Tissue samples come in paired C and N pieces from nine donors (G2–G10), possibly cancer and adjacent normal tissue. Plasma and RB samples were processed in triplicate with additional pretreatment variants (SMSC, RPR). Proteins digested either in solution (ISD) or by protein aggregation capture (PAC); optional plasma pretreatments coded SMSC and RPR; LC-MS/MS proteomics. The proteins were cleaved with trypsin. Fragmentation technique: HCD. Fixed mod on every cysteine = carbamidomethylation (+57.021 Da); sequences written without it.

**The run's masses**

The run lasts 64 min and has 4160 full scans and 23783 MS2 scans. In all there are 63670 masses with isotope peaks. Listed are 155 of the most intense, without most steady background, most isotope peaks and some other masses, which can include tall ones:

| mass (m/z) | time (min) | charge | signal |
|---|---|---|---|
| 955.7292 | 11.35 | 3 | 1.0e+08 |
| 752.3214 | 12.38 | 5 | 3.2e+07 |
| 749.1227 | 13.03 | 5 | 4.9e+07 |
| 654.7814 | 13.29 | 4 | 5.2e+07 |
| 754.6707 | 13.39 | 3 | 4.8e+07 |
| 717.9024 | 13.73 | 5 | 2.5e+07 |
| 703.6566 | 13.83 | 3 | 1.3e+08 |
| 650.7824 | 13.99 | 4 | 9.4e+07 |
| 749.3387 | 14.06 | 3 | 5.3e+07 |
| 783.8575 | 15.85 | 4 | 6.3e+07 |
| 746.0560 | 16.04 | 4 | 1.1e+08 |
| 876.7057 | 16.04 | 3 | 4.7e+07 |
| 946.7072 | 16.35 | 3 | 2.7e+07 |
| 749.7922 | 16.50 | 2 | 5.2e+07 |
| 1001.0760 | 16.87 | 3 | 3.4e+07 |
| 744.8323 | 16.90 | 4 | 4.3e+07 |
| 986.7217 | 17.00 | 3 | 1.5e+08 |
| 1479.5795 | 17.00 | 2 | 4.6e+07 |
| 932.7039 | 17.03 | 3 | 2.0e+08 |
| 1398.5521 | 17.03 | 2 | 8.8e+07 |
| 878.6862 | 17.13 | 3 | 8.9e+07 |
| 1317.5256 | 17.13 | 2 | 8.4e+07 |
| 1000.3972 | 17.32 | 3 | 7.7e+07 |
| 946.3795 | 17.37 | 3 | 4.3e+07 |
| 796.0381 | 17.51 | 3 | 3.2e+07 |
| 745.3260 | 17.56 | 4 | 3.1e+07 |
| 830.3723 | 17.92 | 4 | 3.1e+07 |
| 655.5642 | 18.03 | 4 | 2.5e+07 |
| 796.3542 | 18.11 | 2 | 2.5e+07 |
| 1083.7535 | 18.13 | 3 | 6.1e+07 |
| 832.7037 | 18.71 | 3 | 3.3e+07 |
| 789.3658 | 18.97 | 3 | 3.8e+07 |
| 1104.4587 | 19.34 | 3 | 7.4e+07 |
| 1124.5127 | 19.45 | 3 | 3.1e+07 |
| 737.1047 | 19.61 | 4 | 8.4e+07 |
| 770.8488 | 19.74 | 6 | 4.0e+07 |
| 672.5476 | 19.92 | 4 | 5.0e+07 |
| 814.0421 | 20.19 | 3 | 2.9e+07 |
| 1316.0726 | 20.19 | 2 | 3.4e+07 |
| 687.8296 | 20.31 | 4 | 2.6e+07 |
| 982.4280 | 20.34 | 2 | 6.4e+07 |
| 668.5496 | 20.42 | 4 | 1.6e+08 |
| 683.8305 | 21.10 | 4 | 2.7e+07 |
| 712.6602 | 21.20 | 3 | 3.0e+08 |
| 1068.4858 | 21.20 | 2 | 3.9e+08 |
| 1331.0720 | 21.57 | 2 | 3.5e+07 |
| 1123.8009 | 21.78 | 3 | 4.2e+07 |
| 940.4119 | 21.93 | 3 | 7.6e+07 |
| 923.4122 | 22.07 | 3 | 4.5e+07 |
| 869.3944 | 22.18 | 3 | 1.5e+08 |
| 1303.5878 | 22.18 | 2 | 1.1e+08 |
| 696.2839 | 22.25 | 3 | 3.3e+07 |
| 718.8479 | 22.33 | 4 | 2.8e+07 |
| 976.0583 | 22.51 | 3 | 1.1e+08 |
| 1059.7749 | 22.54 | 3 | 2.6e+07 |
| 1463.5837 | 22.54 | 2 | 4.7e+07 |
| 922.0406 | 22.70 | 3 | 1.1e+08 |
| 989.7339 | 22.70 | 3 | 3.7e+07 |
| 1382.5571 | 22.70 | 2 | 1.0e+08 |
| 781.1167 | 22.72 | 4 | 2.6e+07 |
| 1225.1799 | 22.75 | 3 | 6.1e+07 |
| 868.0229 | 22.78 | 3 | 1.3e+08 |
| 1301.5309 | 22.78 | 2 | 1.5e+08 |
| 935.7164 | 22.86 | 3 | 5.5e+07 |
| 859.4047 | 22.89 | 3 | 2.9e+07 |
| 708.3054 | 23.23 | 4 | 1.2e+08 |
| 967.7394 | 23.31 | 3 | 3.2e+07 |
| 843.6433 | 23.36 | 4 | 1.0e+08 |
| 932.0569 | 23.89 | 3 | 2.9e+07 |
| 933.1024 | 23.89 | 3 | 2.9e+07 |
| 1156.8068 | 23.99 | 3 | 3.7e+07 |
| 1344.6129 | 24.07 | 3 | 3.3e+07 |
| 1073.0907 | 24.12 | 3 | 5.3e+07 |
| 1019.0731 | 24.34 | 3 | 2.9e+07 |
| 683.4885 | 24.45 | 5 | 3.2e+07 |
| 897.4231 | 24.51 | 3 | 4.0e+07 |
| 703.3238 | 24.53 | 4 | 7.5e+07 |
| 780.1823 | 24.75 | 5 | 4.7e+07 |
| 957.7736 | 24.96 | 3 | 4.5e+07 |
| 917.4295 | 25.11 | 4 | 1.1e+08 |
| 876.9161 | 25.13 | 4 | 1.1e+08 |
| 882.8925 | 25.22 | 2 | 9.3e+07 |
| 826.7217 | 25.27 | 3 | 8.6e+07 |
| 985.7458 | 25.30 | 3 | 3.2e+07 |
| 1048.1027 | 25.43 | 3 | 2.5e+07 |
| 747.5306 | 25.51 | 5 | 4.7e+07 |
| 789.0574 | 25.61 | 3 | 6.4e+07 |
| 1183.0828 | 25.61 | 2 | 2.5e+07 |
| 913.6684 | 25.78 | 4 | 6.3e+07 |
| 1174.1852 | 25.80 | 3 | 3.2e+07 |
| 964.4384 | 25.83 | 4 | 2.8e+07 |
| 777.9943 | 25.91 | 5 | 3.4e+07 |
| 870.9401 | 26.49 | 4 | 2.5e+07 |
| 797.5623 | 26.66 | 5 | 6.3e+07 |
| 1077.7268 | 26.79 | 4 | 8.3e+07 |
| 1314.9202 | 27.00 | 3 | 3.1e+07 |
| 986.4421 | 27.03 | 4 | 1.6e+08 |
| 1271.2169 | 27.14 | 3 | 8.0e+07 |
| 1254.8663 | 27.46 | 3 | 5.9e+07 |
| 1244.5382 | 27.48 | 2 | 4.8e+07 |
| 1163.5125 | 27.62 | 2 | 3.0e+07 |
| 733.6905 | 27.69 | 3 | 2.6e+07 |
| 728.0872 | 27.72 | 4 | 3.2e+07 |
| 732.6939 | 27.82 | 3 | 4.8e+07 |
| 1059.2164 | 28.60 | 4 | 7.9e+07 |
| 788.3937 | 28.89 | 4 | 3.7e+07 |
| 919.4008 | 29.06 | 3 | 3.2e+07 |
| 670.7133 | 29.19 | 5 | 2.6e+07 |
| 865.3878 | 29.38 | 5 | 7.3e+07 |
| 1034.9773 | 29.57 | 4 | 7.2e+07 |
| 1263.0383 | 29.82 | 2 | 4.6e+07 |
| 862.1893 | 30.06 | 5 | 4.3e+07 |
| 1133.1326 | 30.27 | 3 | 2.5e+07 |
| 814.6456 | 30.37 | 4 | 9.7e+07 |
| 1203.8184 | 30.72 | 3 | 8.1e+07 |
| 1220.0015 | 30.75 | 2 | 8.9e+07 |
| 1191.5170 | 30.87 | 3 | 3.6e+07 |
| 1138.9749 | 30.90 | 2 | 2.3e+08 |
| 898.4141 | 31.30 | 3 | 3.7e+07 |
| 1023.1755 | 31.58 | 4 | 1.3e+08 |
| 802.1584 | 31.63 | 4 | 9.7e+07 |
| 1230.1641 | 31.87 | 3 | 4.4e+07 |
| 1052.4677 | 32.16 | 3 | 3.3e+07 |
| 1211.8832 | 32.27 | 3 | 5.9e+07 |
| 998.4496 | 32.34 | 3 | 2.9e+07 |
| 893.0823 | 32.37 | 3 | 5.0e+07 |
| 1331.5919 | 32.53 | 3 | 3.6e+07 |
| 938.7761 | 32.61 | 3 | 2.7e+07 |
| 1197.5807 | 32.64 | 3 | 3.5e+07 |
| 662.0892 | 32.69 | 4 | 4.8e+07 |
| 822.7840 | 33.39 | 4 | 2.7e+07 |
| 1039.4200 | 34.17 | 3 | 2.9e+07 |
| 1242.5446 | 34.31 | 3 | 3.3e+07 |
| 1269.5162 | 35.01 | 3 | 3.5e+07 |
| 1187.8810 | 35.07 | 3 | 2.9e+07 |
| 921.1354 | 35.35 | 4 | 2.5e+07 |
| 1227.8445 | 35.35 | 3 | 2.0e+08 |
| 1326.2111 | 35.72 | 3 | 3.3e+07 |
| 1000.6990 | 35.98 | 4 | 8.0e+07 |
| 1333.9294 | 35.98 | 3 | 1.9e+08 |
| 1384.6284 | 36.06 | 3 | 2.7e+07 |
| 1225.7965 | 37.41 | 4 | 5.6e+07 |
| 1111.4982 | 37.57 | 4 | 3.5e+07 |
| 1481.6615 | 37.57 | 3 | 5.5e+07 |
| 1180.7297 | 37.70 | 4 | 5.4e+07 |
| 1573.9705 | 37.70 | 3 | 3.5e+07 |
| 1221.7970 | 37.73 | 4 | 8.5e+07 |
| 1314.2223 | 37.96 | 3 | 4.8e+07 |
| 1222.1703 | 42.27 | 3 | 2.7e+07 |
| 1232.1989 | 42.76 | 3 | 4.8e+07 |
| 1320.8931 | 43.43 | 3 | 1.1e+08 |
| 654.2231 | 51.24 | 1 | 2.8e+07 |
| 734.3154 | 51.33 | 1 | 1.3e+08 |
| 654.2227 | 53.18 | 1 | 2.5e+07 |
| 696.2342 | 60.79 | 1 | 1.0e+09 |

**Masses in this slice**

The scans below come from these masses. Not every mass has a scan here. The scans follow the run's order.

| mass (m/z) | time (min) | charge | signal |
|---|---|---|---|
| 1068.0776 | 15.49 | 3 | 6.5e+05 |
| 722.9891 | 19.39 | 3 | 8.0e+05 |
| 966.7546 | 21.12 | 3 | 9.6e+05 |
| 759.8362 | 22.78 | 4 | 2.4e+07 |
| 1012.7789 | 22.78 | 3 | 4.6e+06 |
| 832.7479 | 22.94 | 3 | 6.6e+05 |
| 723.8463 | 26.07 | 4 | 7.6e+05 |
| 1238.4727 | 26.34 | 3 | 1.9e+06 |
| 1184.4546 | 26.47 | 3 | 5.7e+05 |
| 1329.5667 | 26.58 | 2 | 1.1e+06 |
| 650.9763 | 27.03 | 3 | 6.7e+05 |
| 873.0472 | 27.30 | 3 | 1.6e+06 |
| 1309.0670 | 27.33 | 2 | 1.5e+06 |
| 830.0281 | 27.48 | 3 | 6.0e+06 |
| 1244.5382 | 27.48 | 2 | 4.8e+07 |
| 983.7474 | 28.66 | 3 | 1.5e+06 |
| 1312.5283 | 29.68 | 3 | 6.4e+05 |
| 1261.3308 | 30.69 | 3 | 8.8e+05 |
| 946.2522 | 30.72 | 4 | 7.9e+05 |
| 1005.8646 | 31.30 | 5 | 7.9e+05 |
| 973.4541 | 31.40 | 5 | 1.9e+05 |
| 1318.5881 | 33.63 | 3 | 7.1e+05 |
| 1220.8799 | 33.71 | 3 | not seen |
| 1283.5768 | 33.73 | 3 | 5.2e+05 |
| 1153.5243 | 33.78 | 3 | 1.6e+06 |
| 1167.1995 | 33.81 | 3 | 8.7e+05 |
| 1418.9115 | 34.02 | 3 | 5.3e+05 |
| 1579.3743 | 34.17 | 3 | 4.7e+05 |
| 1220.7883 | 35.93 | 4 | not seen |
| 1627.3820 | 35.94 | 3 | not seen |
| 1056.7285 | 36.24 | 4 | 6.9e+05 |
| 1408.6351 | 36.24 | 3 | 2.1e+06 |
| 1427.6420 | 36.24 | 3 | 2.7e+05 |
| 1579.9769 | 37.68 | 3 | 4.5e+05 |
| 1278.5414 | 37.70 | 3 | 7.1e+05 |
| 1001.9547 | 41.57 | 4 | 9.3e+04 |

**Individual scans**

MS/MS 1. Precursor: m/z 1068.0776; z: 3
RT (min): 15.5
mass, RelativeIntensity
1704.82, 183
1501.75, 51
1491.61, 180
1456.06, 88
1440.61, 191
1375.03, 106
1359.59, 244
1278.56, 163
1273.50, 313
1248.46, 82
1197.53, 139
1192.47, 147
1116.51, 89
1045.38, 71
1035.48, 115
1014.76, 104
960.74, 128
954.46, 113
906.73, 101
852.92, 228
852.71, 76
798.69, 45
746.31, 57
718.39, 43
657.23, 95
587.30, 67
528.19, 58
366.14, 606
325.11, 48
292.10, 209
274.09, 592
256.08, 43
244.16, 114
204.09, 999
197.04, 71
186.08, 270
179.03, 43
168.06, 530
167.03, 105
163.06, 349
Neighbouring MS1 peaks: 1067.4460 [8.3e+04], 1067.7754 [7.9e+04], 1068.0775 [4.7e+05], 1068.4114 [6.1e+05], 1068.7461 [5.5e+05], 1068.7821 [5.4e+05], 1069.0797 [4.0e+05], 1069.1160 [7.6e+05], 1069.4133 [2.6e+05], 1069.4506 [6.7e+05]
Suggested sequence: no confident match

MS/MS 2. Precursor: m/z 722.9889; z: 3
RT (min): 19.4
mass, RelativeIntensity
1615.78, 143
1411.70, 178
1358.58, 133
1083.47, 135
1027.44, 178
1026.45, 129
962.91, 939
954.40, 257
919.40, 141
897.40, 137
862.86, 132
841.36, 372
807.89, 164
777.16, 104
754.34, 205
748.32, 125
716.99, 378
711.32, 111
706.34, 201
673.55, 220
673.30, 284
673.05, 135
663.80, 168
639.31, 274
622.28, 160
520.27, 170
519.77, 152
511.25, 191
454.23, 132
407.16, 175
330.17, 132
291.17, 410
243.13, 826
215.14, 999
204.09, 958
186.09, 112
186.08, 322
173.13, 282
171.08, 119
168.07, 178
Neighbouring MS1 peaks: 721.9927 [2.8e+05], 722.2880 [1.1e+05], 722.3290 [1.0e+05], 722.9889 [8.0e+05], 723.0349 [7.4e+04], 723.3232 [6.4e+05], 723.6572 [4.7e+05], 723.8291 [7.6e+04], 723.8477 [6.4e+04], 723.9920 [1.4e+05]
Suggested sequence: LESIDNHSSTGGQSDQGYGSK
Probability correct: 99%
Fragment annotation:
a2 215.14
y19^2 962.91
b2 243.13
y3 291.17
parent-H2O^3 716.99
y8 841.36
y6 639.31
y19-NH3^2 954.40
y7 754.34
y5 511.25
y20^2 1027.44
b13^2 663.80
y6-NH3 622.28
y18^2 919.40
y11 1083.47
y14 1358.58
y4 454.23
b3 330.17
y17^2 862.86
y10 1026.45
y15^2 748.32
internal GQ 186.09

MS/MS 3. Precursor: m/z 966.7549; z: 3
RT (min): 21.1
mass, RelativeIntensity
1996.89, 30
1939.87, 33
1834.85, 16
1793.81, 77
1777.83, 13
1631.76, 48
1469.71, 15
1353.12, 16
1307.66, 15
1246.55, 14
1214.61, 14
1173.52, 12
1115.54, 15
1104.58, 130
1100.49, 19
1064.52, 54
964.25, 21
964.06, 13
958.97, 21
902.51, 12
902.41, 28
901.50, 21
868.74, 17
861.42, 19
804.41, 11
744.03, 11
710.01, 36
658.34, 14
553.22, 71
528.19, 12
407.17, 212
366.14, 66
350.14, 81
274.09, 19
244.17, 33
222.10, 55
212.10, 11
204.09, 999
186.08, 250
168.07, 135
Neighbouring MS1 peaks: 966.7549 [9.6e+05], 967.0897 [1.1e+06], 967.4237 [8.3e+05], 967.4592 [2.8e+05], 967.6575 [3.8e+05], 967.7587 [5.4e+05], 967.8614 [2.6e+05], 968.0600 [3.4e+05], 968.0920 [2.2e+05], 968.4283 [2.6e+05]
Suggested sequence: no confident match

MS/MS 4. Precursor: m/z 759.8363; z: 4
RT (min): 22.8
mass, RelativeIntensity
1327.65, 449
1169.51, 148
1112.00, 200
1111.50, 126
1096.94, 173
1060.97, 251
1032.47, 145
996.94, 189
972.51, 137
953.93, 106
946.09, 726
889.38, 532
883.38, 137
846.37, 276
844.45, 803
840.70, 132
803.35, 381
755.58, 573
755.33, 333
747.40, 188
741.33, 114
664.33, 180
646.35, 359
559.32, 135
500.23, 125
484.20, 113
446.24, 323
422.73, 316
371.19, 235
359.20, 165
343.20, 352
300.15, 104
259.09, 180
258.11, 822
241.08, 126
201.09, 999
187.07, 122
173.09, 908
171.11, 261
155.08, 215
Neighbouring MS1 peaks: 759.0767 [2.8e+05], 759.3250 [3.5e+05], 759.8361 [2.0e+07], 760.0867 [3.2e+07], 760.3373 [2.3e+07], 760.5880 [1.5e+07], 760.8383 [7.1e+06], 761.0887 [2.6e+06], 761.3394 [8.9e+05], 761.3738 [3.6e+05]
Suggested sequence: AEGLEEADTGASGCHSHPEEQPTSISPSR
Probability correct: 99%
Fragment annotation:
b2 201.09
a2 173.09
b3 258.11
y8 844.45
y27^3 946.09
parent-NH3^4 755.58
y25^3 889.38
y12 1327.65
y23^3 803.35
y6 646.35
a4 343.20
parent-H2O^4 755.33
y4 446.24
y8^2 422.73
y24^3 846.37
internal GL 171.11
y20^2 1060.97
b4 371.19
y21^2 isotope 1112.00
y18^2 996.94
y7 747.40
y12^2 664.33
internal EE 259.09
b21^2 1096.94
y3 359.20
y19^2 1032.47
y9 972.51
y5 559.32
y21^2 1111.50
internal EE-H2O 241.08
b5 500.23
internal EG 187.07
y21^3 741.33
internal PEEQ 484.20
internal EGL 300.15

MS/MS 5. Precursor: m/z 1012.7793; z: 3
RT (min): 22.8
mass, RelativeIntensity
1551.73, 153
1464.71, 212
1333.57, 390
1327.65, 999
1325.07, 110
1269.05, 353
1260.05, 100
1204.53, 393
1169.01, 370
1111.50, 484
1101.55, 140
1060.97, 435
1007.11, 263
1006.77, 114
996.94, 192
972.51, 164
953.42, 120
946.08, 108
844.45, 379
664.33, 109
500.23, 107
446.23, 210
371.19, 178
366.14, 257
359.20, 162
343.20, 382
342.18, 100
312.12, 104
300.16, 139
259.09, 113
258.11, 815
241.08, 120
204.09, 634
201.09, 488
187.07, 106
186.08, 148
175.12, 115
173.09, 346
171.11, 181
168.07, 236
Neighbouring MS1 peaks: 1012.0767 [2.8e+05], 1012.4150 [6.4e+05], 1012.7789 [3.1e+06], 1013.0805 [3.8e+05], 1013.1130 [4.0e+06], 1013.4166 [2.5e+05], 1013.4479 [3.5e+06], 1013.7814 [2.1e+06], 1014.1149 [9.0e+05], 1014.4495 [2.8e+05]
Same neutral mass as scan 4, in a different charge state and at about the same time. The peaks in common include scan 4's y8, y9, y12, y12^2, y18^2, y20^2, y21^2 and y27^3.
Suggested sequence: AEGLEEADTGASGCHSHPEEQPTSISPSR
Probability correct: 99%
Fragment annotation:
y12 1327.65
b3 258.11
b2 201.09
y21^2 1111.50
y20^2 1060.97
y23^2 1204.53
y25^2 1333.57
a4 343.20
y8 844.45
y22^2 1169.01
y24^2 1269.05
a2 173.09
parent-NH3^3 1007.11
y13 1464.71
y4 446.23
y18^2 996.94
internal GL 171.11
b4 371.19
y9 972.51
y3 359.20
y14 1551.73
y10 1101.55
internal EGL 300.16
y17^2 953.42
internal EE-H2O 241.08
y1 175.12
parent-H2O^3 1006.77
internal EE 259.09
y25-NH3^2 1325.07
y12^2 664.33
y27^3 946.08
b5 500.23
internal EG 187.07
y3-NH3 342.18
y24-H2O^2 1260.05

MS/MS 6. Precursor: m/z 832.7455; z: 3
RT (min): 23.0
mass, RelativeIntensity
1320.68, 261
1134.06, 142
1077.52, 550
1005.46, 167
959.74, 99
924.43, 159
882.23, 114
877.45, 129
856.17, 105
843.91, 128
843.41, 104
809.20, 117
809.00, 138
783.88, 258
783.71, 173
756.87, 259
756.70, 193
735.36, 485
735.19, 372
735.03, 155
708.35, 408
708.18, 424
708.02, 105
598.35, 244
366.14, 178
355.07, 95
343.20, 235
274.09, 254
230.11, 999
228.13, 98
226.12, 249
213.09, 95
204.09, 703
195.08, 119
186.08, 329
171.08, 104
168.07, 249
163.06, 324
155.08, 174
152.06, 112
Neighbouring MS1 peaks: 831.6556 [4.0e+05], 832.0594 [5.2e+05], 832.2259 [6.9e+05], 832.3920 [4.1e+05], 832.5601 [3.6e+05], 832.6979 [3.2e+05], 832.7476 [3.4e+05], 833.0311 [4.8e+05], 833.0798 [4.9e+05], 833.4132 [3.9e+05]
Suggested sequence: TQIPDTVN[Deamidated]GGNSGNLDGEKPPEKK
Probability correct: 40%
Other candidates: TQIPDTVNGGNSGN[Deamidated]LDGEKPPEKK, probability 10%; TQIPDTVNGGN[Deamidated]SGNLDGEKPPEKK, probability 10%
Fragment annotation (top candidate):
b2 230.11
y21^2 1077.52
y5 598.35
b3 343.20
y22^2 1134.06
b2-NH3 213.09

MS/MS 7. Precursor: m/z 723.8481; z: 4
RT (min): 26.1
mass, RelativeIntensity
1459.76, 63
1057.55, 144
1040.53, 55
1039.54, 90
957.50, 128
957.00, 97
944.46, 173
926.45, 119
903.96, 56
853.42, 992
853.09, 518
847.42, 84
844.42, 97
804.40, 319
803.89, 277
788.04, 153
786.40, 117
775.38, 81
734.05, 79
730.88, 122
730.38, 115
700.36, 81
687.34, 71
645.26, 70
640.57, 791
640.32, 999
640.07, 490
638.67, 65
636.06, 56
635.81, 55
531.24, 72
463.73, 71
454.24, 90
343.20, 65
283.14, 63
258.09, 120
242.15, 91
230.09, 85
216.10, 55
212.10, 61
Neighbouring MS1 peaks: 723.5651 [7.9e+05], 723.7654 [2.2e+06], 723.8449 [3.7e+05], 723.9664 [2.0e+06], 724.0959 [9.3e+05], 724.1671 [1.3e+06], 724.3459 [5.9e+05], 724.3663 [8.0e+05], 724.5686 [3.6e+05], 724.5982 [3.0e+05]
Suggested sequence: SDQSLPNASADSLGGSQEMVQRPQPHR
Probability correct: 60%
Fragment annotation:
y14^2 isotope 804.40
y14^2 803.89
y22^3 788.04
y13^2 775.38
b5 531.24
y16^2 903.96
Likely interfering peptide: GALTGGTEVSALPCTTNAPGNGKPVGSPHVVTSHQSK (5+, m/z 723.56): b3 242.15, b4 343.20, y6 687.34, y7 786.40, b11 944.46, b12 1057.55, y14 1459.76

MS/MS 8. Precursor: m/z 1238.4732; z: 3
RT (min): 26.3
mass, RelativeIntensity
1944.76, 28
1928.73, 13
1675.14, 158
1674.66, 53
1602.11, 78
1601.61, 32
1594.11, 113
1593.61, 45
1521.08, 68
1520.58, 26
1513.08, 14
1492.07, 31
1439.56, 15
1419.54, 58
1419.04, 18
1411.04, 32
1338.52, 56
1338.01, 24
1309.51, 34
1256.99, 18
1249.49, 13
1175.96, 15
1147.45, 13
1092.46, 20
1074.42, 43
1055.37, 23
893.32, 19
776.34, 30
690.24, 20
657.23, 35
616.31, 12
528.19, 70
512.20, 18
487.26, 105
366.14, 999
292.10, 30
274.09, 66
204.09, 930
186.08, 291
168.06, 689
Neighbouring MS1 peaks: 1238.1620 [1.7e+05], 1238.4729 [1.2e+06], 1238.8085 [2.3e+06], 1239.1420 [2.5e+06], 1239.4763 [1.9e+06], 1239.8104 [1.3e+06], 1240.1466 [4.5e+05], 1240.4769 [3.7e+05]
Suggested sequence: GNFSTEGCGCVCEPGWK, glycosylated (about 1769 Da of glycan, composition uncertain)
Probability correct: 90%
Fragment annotation:
oxonium HexHexNAc 366.14
oxonium HexNAc 204.09
oxonium HexNAc-2H2O 168.06
oxonium HexNAc-H2O 186.08
y4 487.26
oxonium Hex2HexNAc 528.19
Y5^2 isotope 1419.54
Y4^2 isotope 1338.52
Y1^2 1074.42
y11 1309.51
y6 776.34
Y0 1944.76
Y4^2 1338.01
y9 1092.46
Y5^2 1419.04
Y3^2 1256.99
oxonium HexHexNAcFuc 512.20
Y2^2 1175.96
Y1+Fuc^2 1147.45
y5 616.31

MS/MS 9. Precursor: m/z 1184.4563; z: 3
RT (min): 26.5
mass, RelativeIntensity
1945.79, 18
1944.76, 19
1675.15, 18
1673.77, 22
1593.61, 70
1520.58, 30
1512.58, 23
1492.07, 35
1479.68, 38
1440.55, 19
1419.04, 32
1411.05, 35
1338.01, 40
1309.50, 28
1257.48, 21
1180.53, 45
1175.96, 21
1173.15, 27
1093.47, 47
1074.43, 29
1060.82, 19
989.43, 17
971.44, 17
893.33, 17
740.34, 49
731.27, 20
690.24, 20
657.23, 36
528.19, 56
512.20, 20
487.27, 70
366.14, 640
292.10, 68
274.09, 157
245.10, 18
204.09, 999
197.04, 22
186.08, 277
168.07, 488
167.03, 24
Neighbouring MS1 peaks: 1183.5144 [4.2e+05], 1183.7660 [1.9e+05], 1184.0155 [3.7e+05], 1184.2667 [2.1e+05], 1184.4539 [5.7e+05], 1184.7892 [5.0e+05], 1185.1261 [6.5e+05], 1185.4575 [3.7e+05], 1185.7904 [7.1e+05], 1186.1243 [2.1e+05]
Suggested sequence: unidentified

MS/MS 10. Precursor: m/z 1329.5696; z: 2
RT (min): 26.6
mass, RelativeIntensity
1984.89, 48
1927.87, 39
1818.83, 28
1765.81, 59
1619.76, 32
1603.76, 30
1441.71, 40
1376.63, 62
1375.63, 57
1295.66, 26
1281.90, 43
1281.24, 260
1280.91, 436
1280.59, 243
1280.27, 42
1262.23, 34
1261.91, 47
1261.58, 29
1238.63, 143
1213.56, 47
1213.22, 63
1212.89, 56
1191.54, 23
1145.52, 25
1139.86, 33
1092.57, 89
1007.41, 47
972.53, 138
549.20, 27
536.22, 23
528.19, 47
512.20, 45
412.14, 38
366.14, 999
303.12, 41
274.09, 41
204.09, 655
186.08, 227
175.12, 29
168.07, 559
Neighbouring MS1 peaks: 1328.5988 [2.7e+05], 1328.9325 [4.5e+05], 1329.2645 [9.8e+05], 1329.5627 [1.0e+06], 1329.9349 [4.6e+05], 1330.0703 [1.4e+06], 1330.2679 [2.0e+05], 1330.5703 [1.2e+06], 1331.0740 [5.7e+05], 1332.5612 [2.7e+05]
Suggested sequence: none found

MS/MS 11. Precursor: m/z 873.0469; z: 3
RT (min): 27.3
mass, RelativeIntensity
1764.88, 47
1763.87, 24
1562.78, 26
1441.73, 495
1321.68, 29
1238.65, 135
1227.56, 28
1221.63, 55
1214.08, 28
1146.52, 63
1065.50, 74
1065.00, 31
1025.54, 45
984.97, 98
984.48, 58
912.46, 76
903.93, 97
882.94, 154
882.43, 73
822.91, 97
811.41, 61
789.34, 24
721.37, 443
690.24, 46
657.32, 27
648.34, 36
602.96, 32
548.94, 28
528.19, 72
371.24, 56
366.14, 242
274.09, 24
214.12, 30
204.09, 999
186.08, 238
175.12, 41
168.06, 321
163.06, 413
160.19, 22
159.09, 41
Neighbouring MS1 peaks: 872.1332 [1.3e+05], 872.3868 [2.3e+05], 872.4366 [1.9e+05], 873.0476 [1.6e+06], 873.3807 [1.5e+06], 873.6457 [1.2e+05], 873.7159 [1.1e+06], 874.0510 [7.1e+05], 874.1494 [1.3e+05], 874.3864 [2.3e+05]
Suggested sequence: VN[Glycan:HexNAc2Hex6]ITYNYPVR
Probability correct: 90%
Fragment annotation:
oxonium HexNAc 204.09
Y1 1441.73
Y1^2 721.37
oxonium HexNAc-2H2O 168.06
oxonium HexHexNAc 366.14
oxonium HexNAc-H2O 186.08
Y0 1238.65
Y4^2 984.97
Y3^2 903.93
Y2^2 822.91
y7 912.46
oxonium Hex2HexNAc 528.19
y6 811.41
y3 371.24
y8 1025.54
y1 175.12
y5 648.34
Y3^3 602.96
b2 214.12
Y2^3 548.94

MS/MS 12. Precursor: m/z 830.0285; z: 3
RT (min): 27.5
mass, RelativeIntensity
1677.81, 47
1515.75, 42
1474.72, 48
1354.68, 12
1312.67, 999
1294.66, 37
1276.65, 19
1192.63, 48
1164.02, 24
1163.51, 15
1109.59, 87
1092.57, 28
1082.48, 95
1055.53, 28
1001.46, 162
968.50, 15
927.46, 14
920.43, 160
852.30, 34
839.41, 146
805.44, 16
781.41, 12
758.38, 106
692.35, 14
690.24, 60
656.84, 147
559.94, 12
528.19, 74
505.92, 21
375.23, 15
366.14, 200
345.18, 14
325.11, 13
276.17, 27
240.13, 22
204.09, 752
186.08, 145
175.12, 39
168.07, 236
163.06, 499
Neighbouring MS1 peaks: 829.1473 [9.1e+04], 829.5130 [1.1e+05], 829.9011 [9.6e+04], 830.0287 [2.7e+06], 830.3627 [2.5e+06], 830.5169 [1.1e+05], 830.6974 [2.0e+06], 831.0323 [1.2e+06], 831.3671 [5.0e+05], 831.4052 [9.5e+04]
Suggested sequence: GSLSYLN[Glycan:HexNAc2Hex6]VTR
Probability correct: 90%
Fragment annotation:
Y1 1312.67
oxonium HexNAc 204.09
oxonium HexNAc-2H2O 168.07
oxonium HexHexNAc 366.14
Y5^2 1001.46
Y4^2 920.43
Y1^2 656.84
Y3^2 839.41
oxonium HexNAc-H2O 186.08
Y2^2 758.38
Y0 1109.59
oxonium Hex2HexNAc 528.19
Y3 1677.81
Y2 1515.75
y1 175.12
y2 276.17
b3-H2O 240.13
Y2^3 505.92
y3 375.23
b4 345.18
Y3^3 559.94

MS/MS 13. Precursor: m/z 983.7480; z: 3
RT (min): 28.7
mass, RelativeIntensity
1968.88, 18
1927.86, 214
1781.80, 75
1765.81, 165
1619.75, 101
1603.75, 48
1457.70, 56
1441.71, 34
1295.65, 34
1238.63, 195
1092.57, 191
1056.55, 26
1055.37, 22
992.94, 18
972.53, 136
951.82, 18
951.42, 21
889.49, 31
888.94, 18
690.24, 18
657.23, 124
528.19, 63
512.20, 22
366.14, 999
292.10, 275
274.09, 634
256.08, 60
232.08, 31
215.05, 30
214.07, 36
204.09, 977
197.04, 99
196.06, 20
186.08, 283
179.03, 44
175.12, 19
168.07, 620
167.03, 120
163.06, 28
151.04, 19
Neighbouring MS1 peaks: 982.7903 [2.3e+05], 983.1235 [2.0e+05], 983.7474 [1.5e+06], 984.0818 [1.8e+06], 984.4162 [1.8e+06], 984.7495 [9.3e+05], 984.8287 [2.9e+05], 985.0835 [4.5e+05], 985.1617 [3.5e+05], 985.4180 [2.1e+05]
Suggested sequence: not identified

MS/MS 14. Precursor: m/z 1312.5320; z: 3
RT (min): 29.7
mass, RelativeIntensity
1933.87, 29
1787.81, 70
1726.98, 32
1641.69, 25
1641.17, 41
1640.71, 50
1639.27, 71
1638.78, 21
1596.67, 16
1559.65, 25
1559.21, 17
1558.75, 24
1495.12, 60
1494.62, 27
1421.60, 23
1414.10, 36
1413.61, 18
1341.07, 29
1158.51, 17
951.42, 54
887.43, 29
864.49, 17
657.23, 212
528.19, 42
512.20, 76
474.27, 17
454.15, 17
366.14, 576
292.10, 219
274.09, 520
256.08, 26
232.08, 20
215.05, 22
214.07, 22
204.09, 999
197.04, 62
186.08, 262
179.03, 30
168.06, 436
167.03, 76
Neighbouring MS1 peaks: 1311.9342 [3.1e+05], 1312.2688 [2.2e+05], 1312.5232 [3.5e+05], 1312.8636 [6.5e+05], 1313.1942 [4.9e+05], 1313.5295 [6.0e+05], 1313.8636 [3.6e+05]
Suggested sequence: not identified

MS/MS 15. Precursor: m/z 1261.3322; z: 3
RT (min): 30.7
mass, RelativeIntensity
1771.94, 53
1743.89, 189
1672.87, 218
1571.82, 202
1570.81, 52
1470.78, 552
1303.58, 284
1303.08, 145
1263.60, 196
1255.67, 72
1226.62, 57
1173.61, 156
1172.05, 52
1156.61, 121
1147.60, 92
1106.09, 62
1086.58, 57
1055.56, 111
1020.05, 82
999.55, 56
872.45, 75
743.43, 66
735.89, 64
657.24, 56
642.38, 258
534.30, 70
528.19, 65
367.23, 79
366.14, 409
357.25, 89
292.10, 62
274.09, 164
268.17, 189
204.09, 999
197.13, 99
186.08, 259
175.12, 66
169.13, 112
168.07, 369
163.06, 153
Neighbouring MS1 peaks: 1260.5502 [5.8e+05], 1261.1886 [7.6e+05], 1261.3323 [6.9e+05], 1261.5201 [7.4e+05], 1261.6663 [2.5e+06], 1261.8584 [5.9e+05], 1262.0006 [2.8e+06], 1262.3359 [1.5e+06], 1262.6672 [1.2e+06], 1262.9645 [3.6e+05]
Suggested sequence: TKPLASVTNANTSSTQAAPVAVTTPTVSSGQATPTSPIK
Probability correct: 90%
Fragment annotation:
y15 1470.78
y6 642.38
y16 1571.82
b18 1743.89
internal APV 268.17
y12 1173.61
b24^2 1156.61
internal PV-CO 169.13
b22^2 1055.56
internal PV 197.13
b24-H2O^2 1147.60
y3 357.25
y21^2 1020.05
internal PVAV 367.23
b18^2 872.45
b26^2 1255.67
y7 743.43
y15^2 735.89
b23^2 1106.09
y11 1086.58
y10 999.55
y18 1771.94
b33^2 1570.81

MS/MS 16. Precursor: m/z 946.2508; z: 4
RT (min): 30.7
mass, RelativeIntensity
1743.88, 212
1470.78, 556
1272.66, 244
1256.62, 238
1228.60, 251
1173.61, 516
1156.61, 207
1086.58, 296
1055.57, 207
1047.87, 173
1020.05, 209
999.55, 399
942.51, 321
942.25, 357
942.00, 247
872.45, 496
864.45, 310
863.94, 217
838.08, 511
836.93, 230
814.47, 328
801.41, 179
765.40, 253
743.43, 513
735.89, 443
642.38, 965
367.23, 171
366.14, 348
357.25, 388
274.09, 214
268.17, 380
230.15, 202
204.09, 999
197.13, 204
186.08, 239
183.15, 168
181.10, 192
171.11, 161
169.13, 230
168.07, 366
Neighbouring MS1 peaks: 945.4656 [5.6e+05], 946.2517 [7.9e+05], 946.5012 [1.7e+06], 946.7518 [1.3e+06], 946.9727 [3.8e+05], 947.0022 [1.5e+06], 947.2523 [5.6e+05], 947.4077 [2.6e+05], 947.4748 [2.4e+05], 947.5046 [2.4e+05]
The same neutral mass as scan 15, at another charge and at about the same time. The peaks in common include scan 15's y6, y7, y10, y11, y12, y15, y15^2 and y21^2.
Suggested sequence: TKPLASVTNANTSSTQAAPVAVTTPTVSSGQATPTSPIK
Probability correct: 90%
Fragment annotation:
y6 642.38
y15 1470.78
y12 1173.61
y7 743.43
b18^2 872.45
y15^2 735.89
y10 999.55
y3 357.25
internal APV 268.17
y8 814.47
y11 1086.58
internal PV-CO 169.13
b17^2 836.93
b18-NH3^2 863.94
b18 1743.88
y21^2 1020.05
b22^2 1055.57
b24^2 1156.61
internal PV 197.13
b2 230.15
b16^2 801.41
internal PVAV 367.23
internal VA 171.11

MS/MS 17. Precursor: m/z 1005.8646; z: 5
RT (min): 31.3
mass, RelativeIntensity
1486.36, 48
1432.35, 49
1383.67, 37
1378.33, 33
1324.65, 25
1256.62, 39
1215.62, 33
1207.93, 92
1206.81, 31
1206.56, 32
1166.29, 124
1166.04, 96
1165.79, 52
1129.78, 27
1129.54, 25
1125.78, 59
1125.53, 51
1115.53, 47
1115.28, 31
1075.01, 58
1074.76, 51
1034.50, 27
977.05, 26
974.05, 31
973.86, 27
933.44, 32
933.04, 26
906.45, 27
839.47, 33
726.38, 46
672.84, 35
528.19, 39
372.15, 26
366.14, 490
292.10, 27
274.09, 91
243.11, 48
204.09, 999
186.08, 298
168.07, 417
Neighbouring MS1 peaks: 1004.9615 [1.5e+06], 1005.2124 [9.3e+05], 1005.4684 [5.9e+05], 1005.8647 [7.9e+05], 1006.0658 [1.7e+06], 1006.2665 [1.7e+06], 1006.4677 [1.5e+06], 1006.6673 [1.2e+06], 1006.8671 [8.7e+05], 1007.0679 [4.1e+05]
Suggested sequence: unidentified

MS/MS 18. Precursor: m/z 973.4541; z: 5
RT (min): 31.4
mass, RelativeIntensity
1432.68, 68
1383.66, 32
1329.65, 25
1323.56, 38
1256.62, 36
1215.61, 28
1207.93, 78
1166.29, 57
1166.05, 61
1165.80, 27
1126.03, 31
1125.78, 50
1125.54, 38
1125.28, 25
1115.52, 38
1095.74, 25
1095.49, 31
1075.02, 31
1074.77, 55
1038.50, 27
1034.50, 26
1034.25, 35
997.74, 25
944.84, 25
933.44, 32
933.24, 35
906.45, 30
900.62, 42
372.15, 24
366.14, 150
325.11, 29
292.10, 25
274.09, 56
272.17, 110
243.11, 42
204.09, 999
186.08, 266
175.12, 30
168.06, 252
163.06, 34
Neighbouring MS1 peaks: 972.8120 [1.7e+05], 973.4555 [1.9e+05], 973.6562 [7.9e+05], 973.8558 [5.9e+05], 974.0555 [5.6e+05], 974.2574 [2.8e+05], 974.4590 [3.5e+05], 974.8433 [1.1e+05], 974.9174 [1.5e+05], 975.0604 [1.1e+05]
Suggested sequence: no reliable match

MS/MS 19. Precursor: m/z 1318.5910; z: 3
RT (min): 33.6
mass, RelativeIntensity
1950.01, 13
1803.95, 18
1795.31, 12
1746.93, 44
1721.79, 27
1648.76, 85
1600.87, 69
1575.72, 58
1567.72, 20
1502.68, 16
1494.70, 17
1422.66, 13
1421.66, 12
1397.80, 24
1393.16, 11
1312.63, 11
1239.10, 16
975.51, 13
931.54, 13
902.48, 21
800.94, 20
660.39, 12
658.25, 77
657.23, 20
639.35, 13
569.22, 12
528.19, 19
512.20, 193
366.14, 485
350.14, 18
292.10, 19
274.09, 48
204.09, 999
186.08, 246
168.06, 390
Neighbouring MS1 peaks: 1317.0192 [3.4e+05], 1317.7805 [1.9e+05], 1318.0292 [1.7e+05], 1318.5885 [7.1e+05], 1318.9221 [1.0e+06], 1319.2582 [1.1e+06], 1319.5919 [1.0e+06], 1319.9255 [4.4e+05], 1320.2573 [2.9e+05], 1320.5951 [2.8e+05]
Suggested sequence: VPGNVTAVLGETLK plus an N-glycan near 2556 Da; its composition is open
Probability correct: 90%
Fragment annotation:
oxonium HexNAc 204.09
oxonium HexHexNAc 366.14
oxonium HexNAc-2H2O 168.06
oxonium HexNAc-H2O 186.08
Y1 1600.87
Y0 1397.80
Y2^2 902.48
Y1^2 800.94
oxonium Hex2HexNAc 528.19
Y2 1803.95
y9 931.54
b7 639.35
y6 660.39

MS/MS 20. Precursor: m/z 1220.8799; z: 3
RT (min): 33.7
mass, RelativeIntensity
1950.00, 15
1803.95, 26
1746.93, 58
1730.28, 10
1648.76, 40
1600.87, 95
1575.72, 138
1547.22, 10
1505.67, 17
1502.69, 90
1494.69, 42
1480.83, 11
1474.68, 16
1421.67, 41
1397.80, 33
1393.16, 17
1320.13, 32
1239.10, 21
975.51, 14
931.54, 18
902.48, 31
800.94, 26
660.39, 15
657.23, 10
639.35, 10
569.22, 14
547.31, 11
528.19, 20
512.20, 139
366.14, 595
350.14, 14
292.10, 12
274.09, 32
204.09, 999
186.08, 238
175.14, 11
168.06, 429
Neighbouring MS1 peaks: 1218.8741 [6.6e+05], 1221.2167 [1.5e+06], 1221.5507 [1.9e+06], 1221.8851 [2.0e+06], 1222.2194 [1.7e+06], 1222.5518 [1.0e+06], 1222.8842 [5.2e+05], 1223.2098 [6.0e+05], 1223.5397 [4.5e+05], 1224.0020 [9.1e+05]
Suggested sequence: VPGN[Glycan:HexNAc5Hex5Fuc1NeuAc1]VTAVLGETLK
Probability correct: 90%
Fragment annotation:
oxonium HexNAc 204.09
oxonium HexHexNAc 366.14
oxonium HexNAc-2H2O 168.06
oxonium HexNAc-H2O 186.08
oxonium HexHexNAcFuc 512.20
Y1 1600.87
Y1+Fuc 1746.93
Y0 1397.80
oxonium NeuAc-H2O 274.09
Y2^2 902.48
Y2 1803.95
Y1^2 800.94
oxonium Hex2HexNAc 528.19
y9 931.54
y6 660.39
Y2+Fuc 1950.00
Y2+Fuc^2 975.51
oxonium NeuAc 292.10
y5 547.31
oxonium HexHexNAcNeuAc 657.23
b7 639.35

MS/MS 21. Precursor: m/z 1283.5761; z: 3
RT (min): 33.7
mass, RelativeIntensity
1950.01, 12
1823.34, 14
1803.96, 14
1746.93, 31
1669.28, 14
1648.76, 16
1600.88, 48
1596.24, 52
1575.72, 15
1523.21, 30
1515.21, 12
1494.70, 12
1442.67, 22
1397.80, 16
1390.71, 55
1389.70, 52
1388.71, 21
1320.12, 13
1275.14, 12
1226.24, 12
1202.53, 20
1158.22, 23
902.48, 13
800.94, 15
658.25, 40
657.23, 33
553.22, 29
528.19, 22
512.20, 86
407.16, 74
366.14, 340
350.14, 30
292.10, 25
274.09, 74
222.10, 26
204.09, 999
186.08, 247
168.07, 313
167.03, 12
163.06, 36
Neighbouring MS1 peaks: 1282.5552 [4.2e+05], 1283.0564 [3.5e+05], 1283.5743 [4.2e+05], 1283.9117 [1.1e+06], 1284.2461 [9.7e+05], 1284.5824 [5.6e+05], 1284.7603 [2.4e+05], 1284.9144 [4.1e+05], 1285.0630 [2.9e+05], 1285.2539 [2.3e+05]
Suggested sequence: no reliable match

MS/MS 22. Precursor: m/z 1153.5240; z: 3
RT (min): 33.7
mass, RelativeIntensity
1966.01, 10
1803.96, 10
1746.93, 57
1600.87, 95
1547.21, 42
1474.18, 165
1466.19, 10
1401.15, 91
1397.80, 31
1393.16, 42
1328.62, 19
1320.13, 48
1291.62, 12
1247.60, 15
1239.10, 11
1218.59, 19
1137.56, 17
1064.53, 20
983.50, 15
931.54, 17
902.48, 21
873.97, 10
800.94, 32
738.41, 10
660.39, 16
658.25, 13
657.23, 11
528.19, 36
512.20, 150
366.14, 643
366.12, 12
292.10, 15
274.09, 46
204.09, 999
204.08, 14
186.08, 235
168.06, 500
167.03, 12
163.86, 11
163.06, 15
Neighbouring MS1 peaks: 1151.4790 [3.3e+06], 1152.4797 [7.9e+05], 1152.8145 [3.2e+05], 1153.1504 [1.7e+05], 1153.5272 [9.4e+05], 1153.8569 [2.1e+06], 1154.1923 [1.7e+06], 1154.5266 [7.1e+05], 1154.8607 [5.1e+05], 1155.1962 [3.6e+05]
Suggested sequence: no reliable match

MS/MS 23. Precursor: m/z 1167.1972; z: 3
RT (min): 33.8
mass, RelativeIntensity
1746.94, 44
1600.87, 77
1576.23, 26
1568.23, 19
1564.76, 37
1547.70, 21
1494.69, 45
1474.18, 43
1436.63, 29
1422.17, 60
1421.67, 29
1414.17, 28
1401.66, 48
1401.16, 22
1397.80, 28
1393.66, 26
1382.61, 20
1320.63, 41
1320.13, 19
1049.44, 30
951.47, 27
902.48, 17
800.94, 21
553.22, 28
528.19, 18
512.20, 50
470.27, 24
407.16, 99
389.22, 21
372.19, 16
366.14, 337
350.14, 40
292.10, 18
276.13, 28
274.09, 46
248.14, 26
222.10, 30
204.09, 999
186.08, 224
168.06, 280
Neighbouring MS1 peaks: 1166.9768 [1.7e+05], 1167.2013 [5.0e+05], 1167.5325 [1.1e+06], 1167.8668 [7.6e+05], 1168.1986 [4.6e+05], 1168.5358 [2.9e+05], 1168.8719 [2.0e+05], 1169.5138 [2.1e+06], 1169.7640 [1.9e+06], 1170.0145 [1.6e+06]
Suggested sequence: unassigned

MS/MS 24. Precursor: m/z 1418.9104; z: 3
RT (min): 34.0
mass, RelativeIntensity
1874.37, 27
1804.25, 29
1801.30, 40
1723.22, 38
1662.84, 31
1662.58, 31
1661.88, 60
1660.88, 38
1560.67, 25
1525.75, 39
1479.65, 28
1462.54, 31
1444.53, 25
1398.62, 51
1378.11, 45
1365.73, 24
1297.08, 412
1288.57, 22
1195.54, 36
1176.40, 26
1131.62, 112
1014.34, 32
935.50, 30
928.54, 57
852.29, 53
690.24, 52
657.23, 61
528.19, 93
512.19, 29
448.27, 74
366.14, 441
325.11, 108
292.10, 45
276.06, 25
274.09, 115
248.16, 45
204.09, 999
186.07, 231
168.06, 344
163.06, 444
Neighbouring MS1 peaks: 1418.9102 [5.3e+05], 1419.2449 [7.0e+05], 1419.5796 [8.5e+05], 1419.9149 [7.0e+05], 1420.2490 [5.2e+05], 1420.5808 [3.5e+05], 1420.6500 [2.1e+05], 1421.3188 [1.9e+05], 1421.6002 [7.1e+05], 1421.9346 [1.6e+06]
Suggested sequence: no peptide assigned

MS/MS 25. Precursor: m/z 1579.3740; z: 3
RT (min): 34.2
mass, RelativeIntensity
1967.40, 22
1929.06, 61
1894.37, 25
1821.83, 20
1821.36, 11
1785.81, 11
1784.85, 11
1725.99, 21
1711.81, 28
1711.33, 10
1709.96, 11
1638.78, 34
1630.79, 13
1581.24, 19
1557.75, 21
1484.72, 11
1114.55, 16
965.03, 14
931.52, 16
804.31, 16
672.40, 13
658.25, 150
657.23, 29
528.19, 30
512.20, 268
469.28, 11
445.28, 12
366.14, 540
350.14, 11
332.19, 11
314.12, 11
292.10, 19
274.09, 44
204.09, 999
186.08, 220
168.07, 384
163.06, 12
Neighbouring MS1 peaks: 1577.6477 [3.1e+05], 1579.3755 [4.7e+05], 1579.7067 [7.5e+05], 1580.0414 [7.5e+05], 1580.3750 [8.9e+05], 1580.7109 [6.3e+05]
Suggested sequence: GLNIALVNGTTGAVLGQK with an N-glycan of about 3010 Da, composition not settled
Probability correct: 90%
Fragment annotation:
oxonium HexNAc 204.09
oxonium HexHexNAc 366.14
oxonium HexNAc-2H2O 168.07
oxonium HexHexNAcFuc 512.20
oxonium HexNAc-H2O 186.08
Y1 1929.06
oxonium Hex2HexNAc 528.19
Y0 1725.99
y10 931.52
Y1^2 965.03
y7 672.40
y4 445.28
b5 469.28
y3 332.19

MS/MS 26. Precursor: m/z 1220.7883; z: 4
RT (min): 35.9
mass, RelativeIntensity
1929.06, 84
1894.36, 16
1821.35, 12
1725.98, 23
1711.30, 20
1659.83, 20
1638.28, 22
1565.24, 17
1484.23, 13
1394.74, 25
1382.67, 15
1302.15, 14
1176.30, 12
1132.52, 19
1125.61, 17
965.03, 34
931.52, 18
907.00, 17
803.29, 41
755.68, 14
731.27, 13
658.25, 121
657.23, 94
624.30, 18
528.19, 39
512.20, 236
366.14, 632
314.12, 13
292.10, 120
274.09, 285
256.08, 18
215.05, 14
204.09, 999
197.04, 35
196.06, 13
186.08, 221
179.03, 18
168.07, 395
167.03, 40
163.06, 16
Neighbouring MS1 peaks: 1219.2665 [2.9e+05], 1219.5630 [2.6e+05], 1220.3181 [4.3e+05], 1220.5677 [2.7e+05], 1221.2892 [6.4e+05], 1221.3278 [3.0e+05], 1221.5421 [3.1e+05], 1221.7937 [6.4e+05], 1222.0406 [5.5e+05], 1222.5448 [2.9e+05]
Suggested sequence: not identified

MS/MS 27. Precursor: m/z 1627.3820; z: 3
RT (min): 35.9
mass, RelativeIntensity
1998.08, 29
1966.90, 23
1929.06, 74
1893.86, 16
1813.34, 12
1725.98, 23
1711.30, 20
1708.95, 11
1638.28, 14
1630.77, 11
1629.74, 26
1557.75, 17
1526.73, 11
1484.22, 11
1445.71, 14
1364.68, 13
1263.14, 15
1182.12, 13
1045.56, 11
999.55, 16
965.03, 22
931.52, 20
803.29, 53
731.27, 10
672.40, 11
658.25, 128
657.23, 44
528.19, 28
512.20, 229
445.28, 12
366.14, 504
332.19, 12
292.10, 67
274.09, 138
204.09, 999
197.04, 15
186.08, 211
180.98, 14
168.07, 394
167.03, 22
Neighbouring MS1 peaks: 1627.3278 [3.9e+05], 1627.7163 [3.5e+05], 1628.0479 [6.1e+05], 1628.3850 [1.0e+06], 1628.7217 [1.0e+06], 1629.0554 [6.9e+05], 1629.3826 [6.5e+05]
Suggested sequence: GLNIALVNGTTGAVLGQK carrying about 3153 Da of N-glycan of unsettled composition, taking the precursor as the M+1 isotope peak
Probability correct: 90%
Fragment annotation:
oxonium HexNAc 204.09
oxonium HexHexNAc 366.14
oxonium HexNAc-2H2O 168.07
oxonium HexHexNAcFuc 512.20
oxonium HexNAc-H2O 186.08
oxonium NeuAc-H2O 274.09
Y1 1929.06
oxonium NeuAc 292.10
oxonium HexHexNAcNeuAc 657.23
oxonium Hex2HexNAc 528.19
Y0 1725.98
Y1^2 965.03
y10 931.52
y3 332.19
y4 445.28
y11 1045.56
y7 672.40

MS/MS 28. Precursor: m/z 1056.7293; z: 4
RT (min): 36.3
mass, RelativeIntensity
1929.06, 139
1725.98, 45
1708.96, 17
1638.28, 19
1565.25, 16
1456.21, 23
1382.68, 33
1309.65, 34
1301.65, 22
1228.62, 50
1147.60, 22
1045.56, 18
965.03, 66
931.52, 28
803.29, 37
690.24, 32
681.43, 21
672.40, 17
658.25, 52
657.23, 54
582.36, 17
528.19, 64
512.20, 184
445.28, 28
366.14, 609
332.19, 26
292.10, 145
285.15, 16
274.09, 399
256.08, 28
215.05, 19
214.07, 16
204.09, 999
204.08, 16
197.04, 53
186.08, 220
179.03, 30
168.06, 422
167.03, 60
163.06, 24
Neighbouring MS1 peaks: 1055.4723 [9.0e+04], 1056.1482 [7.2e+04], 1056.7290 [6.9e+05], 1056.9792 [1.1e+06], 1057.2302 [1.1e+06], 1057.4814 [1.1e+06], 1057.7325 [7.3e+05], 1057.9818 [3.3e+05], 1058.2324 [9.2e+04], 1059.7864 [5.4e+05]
Suggested sequence: GLNIALVNGTTGAVLGQK, glycosylated (about 2497 Da of glycan, composition uncertain), taking the precursor as the M+1 isotope peak
Probability correct: 90%
Fragment annotation:
oxonium HexNAc 204.09
oxonium HexHexNAc 366.14
oxonium HexNAc-2H2O 168.06
oxonium NeuAc-H2O 274.09
oxonium HexNAc-H2O 186.08
oxonium HexHexNAcFuc 512.20
oxonium NeuAc 292.10
Y1 1929.06
Y1^2 965.03
oxonium Hex2HexNAc 528.19
oxonium HexHexNAcNeuAc 657.23
Y4^2 1228.62
Y0 1725.98
Y5^2 1309.65
y10 931.52
y4 445.28
y3 332.19
Y3^2 1147.60
b7 681.43
y11 1045.56
b6 582.36
y7 672.40
b3 285.15

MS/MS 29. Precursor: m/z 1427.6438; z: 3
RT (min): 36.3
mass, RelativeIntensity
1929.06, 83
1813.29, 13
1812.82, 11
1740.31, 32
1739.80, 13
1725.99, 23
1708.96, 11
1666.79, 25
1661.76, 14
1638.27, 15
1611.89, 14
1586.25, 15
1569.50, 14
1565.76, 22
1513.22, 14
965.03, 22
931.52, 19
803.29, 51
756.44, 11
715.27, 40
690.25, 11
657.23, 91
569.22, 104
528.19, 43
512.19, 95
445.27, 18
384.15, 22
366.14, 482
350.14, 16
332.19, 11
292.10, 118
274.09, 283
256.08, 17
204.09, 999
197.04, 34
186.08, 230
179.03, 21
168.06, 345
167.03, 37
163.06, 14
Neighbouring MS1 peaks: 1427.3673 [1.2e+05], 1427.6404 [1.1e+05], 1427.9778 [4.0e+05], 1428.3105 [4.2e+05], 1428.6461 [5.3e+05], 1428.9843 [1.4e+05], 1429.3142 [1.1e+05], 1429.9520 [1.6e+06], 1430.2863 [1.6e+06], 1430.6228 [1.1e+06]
Suggested sequence: no confident match

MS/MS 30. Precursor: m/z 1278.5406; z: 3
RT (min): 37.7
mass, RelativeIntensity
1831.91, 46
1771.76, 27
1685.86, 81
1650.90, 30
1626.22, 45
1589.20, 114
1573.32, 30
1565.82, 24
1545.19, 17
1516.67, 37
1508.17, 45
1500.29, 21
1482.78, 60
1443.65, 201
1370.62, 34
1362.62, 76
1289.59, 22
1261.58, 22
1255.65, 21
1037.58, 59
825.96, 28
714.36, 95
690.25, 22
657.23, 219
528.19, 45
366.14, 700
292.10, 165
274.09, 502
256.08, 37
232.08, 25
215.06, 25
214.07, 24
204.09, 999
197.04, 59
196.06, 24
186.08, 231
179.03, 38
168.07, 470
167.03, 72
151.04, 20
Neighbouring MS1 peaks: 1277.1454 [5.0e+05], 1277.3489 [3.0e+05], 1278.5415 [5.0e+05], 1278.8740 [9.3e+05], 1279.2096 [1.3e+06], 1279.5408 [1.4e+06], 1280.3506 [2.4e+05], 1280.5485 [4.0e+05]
Suggested sequence: N[Glycan:HexNAc4Hex5Fuc1NeuAc2]LSMPLLPADFHK
Probability correct: 90%
Fragment annotation:
oxonium HexNAc 204.09
oxonium HexHexNAc 366.14
oxonium NeuAc-H2O 274.09
oxonium HexNAc-2H2O 168.07
oxonium HexNAc-H2O 186.08
oxonium HexHexNAcNeuAc 657.23
oxonium NeuAc 292.10
y6 714.36
Y1 1685.86
Y0 1482.78
y9 1037.58
Y1+Fuc 1831.91
oxonium Hex2HexNAc 528.19
y11 1255.65

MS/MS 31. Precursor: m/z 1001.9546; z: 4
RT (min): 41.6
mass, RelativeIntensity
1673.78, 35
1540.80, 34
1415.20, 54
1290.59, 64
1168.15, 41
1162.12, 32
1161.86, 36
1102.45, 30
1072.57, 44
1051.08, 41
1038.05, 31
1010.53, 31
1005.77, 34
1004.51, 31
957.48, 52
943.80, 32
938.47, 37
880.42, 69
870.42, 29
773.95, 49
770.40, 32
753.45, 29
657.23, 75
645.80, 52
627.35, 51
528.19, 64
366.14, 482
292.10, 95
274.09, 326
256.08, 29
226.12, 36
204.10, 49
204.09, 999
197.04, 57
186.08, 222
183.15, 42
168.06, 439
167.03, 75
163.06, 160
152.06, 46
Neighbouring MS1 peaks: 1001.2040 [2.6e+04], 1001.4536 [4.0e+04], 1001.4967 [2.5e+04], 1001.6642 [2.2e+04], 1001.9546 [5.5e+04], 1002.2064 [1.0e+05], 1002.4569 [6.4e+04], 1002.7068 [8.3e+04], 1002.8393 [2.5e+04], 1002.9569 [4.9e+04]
Suggested sequence: no reliable match

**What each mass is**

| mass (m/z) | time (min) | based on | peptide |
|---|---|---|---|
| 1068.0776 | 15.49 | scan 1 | unknown |
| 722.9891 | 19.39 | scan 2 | LESIDNHSSTGGQSDQGYGSK |
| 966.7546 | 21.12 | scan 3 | unknown |
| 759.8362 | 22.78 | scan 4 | AEGLEEADTGASGCHSHPEEQPTSISPSR |
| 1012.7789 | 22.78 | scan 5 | AEGLEEADTGASGCHSHPEEQPTSISPSR |
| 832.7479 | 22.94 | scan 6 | TQIPDTVN[Deamidated]GGNSGNLDGEKPPEKK (only a guess) |
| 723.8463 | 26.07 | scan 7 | SDQSLPNASADSLGGSQEMVQRPQPHR (uncertain) |
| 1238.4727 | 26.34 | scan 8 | GNFSTEGCGCVCEPGWK plus an N-glycan near 1769 Da; its composition is open |
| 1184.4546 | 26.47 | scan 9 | unknown |
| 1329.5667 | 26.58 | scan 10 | unknown |
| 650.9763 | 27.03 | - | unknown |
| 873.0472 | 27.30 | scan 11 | VN[Glycan:HexNAc2Hex6]ITYNYPVR |
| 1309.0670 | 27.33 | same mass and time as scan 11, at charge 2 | VN[Glycan:HexNAc2Hex6]ITYNYPVR |
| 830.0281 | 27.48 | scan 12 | GSLSYLN[Glycan:HexNAc2Hex6]VTR |
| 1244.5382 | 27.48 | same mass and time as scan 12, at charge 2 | GSLSYLN[Glycan:HexNAc2Hex6]VTR |
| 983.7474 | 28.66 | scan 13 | unknown |
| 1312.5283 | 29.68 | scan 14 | unknown |
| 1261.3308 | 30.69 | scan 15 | TKPLASVTNANTSSTQAAPVAVTTPTVSSGQATPTSPIK |
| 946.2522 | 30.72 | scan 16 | TKPLASVTNANTSSTQAAPVAVTTPTVSSGQATPTSPIK |
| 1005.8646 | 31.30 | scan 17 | unknown |
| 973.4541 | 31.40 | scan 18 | unknown |
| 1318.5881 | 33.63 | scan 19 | VPGNVTAVLGETLK with an N-glycan of about 2556 Da, composition not settled |
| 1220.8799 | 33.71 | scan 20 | VPGN[Glycan:HexNAc5Hex5Fuc1NeuAc1]VTAVLGETLK |
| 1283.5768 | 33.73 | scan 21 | unknown |
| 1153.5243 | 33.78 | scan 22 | unknown |
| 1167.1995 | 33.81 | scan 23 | unknown |
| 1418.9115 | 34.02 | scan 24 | unknown |
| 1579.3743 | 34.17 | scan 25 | GLNIALVNGTTGAVLGQK carrying about 3010 Da of N-glycan of unsettled composition |
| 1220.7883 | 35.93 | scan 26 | unknown |
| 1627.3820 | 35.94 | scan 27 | GLNIALVNGTTGAVLGQK with an N-glycan of about 3153 Da, composition not settled, taking the precursor as the M+1 isotope peak |
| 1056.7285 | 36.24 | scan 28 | GLNIALVNGTTGAVLGQK carrying about 2497 Da of N-glycan of unsettled composition, taking the precursor as the M+1 isotope peak |
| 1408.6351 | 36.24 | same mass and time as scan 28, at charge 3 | GLNIALVNGTTGAVLGQK, glycosylated (about 2497 Da of glycan, composition uncertain), taking the precursor as the M+1 isotope peak |
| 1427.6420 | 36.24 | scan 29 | unknown |
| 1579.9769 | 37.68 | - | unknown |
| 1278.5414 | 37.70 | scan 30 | N[Glycan:HexNAc4Hex5Fuc1NeuAc2]LSMPLLPADFHK |
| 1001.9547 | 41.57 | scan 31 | unknown |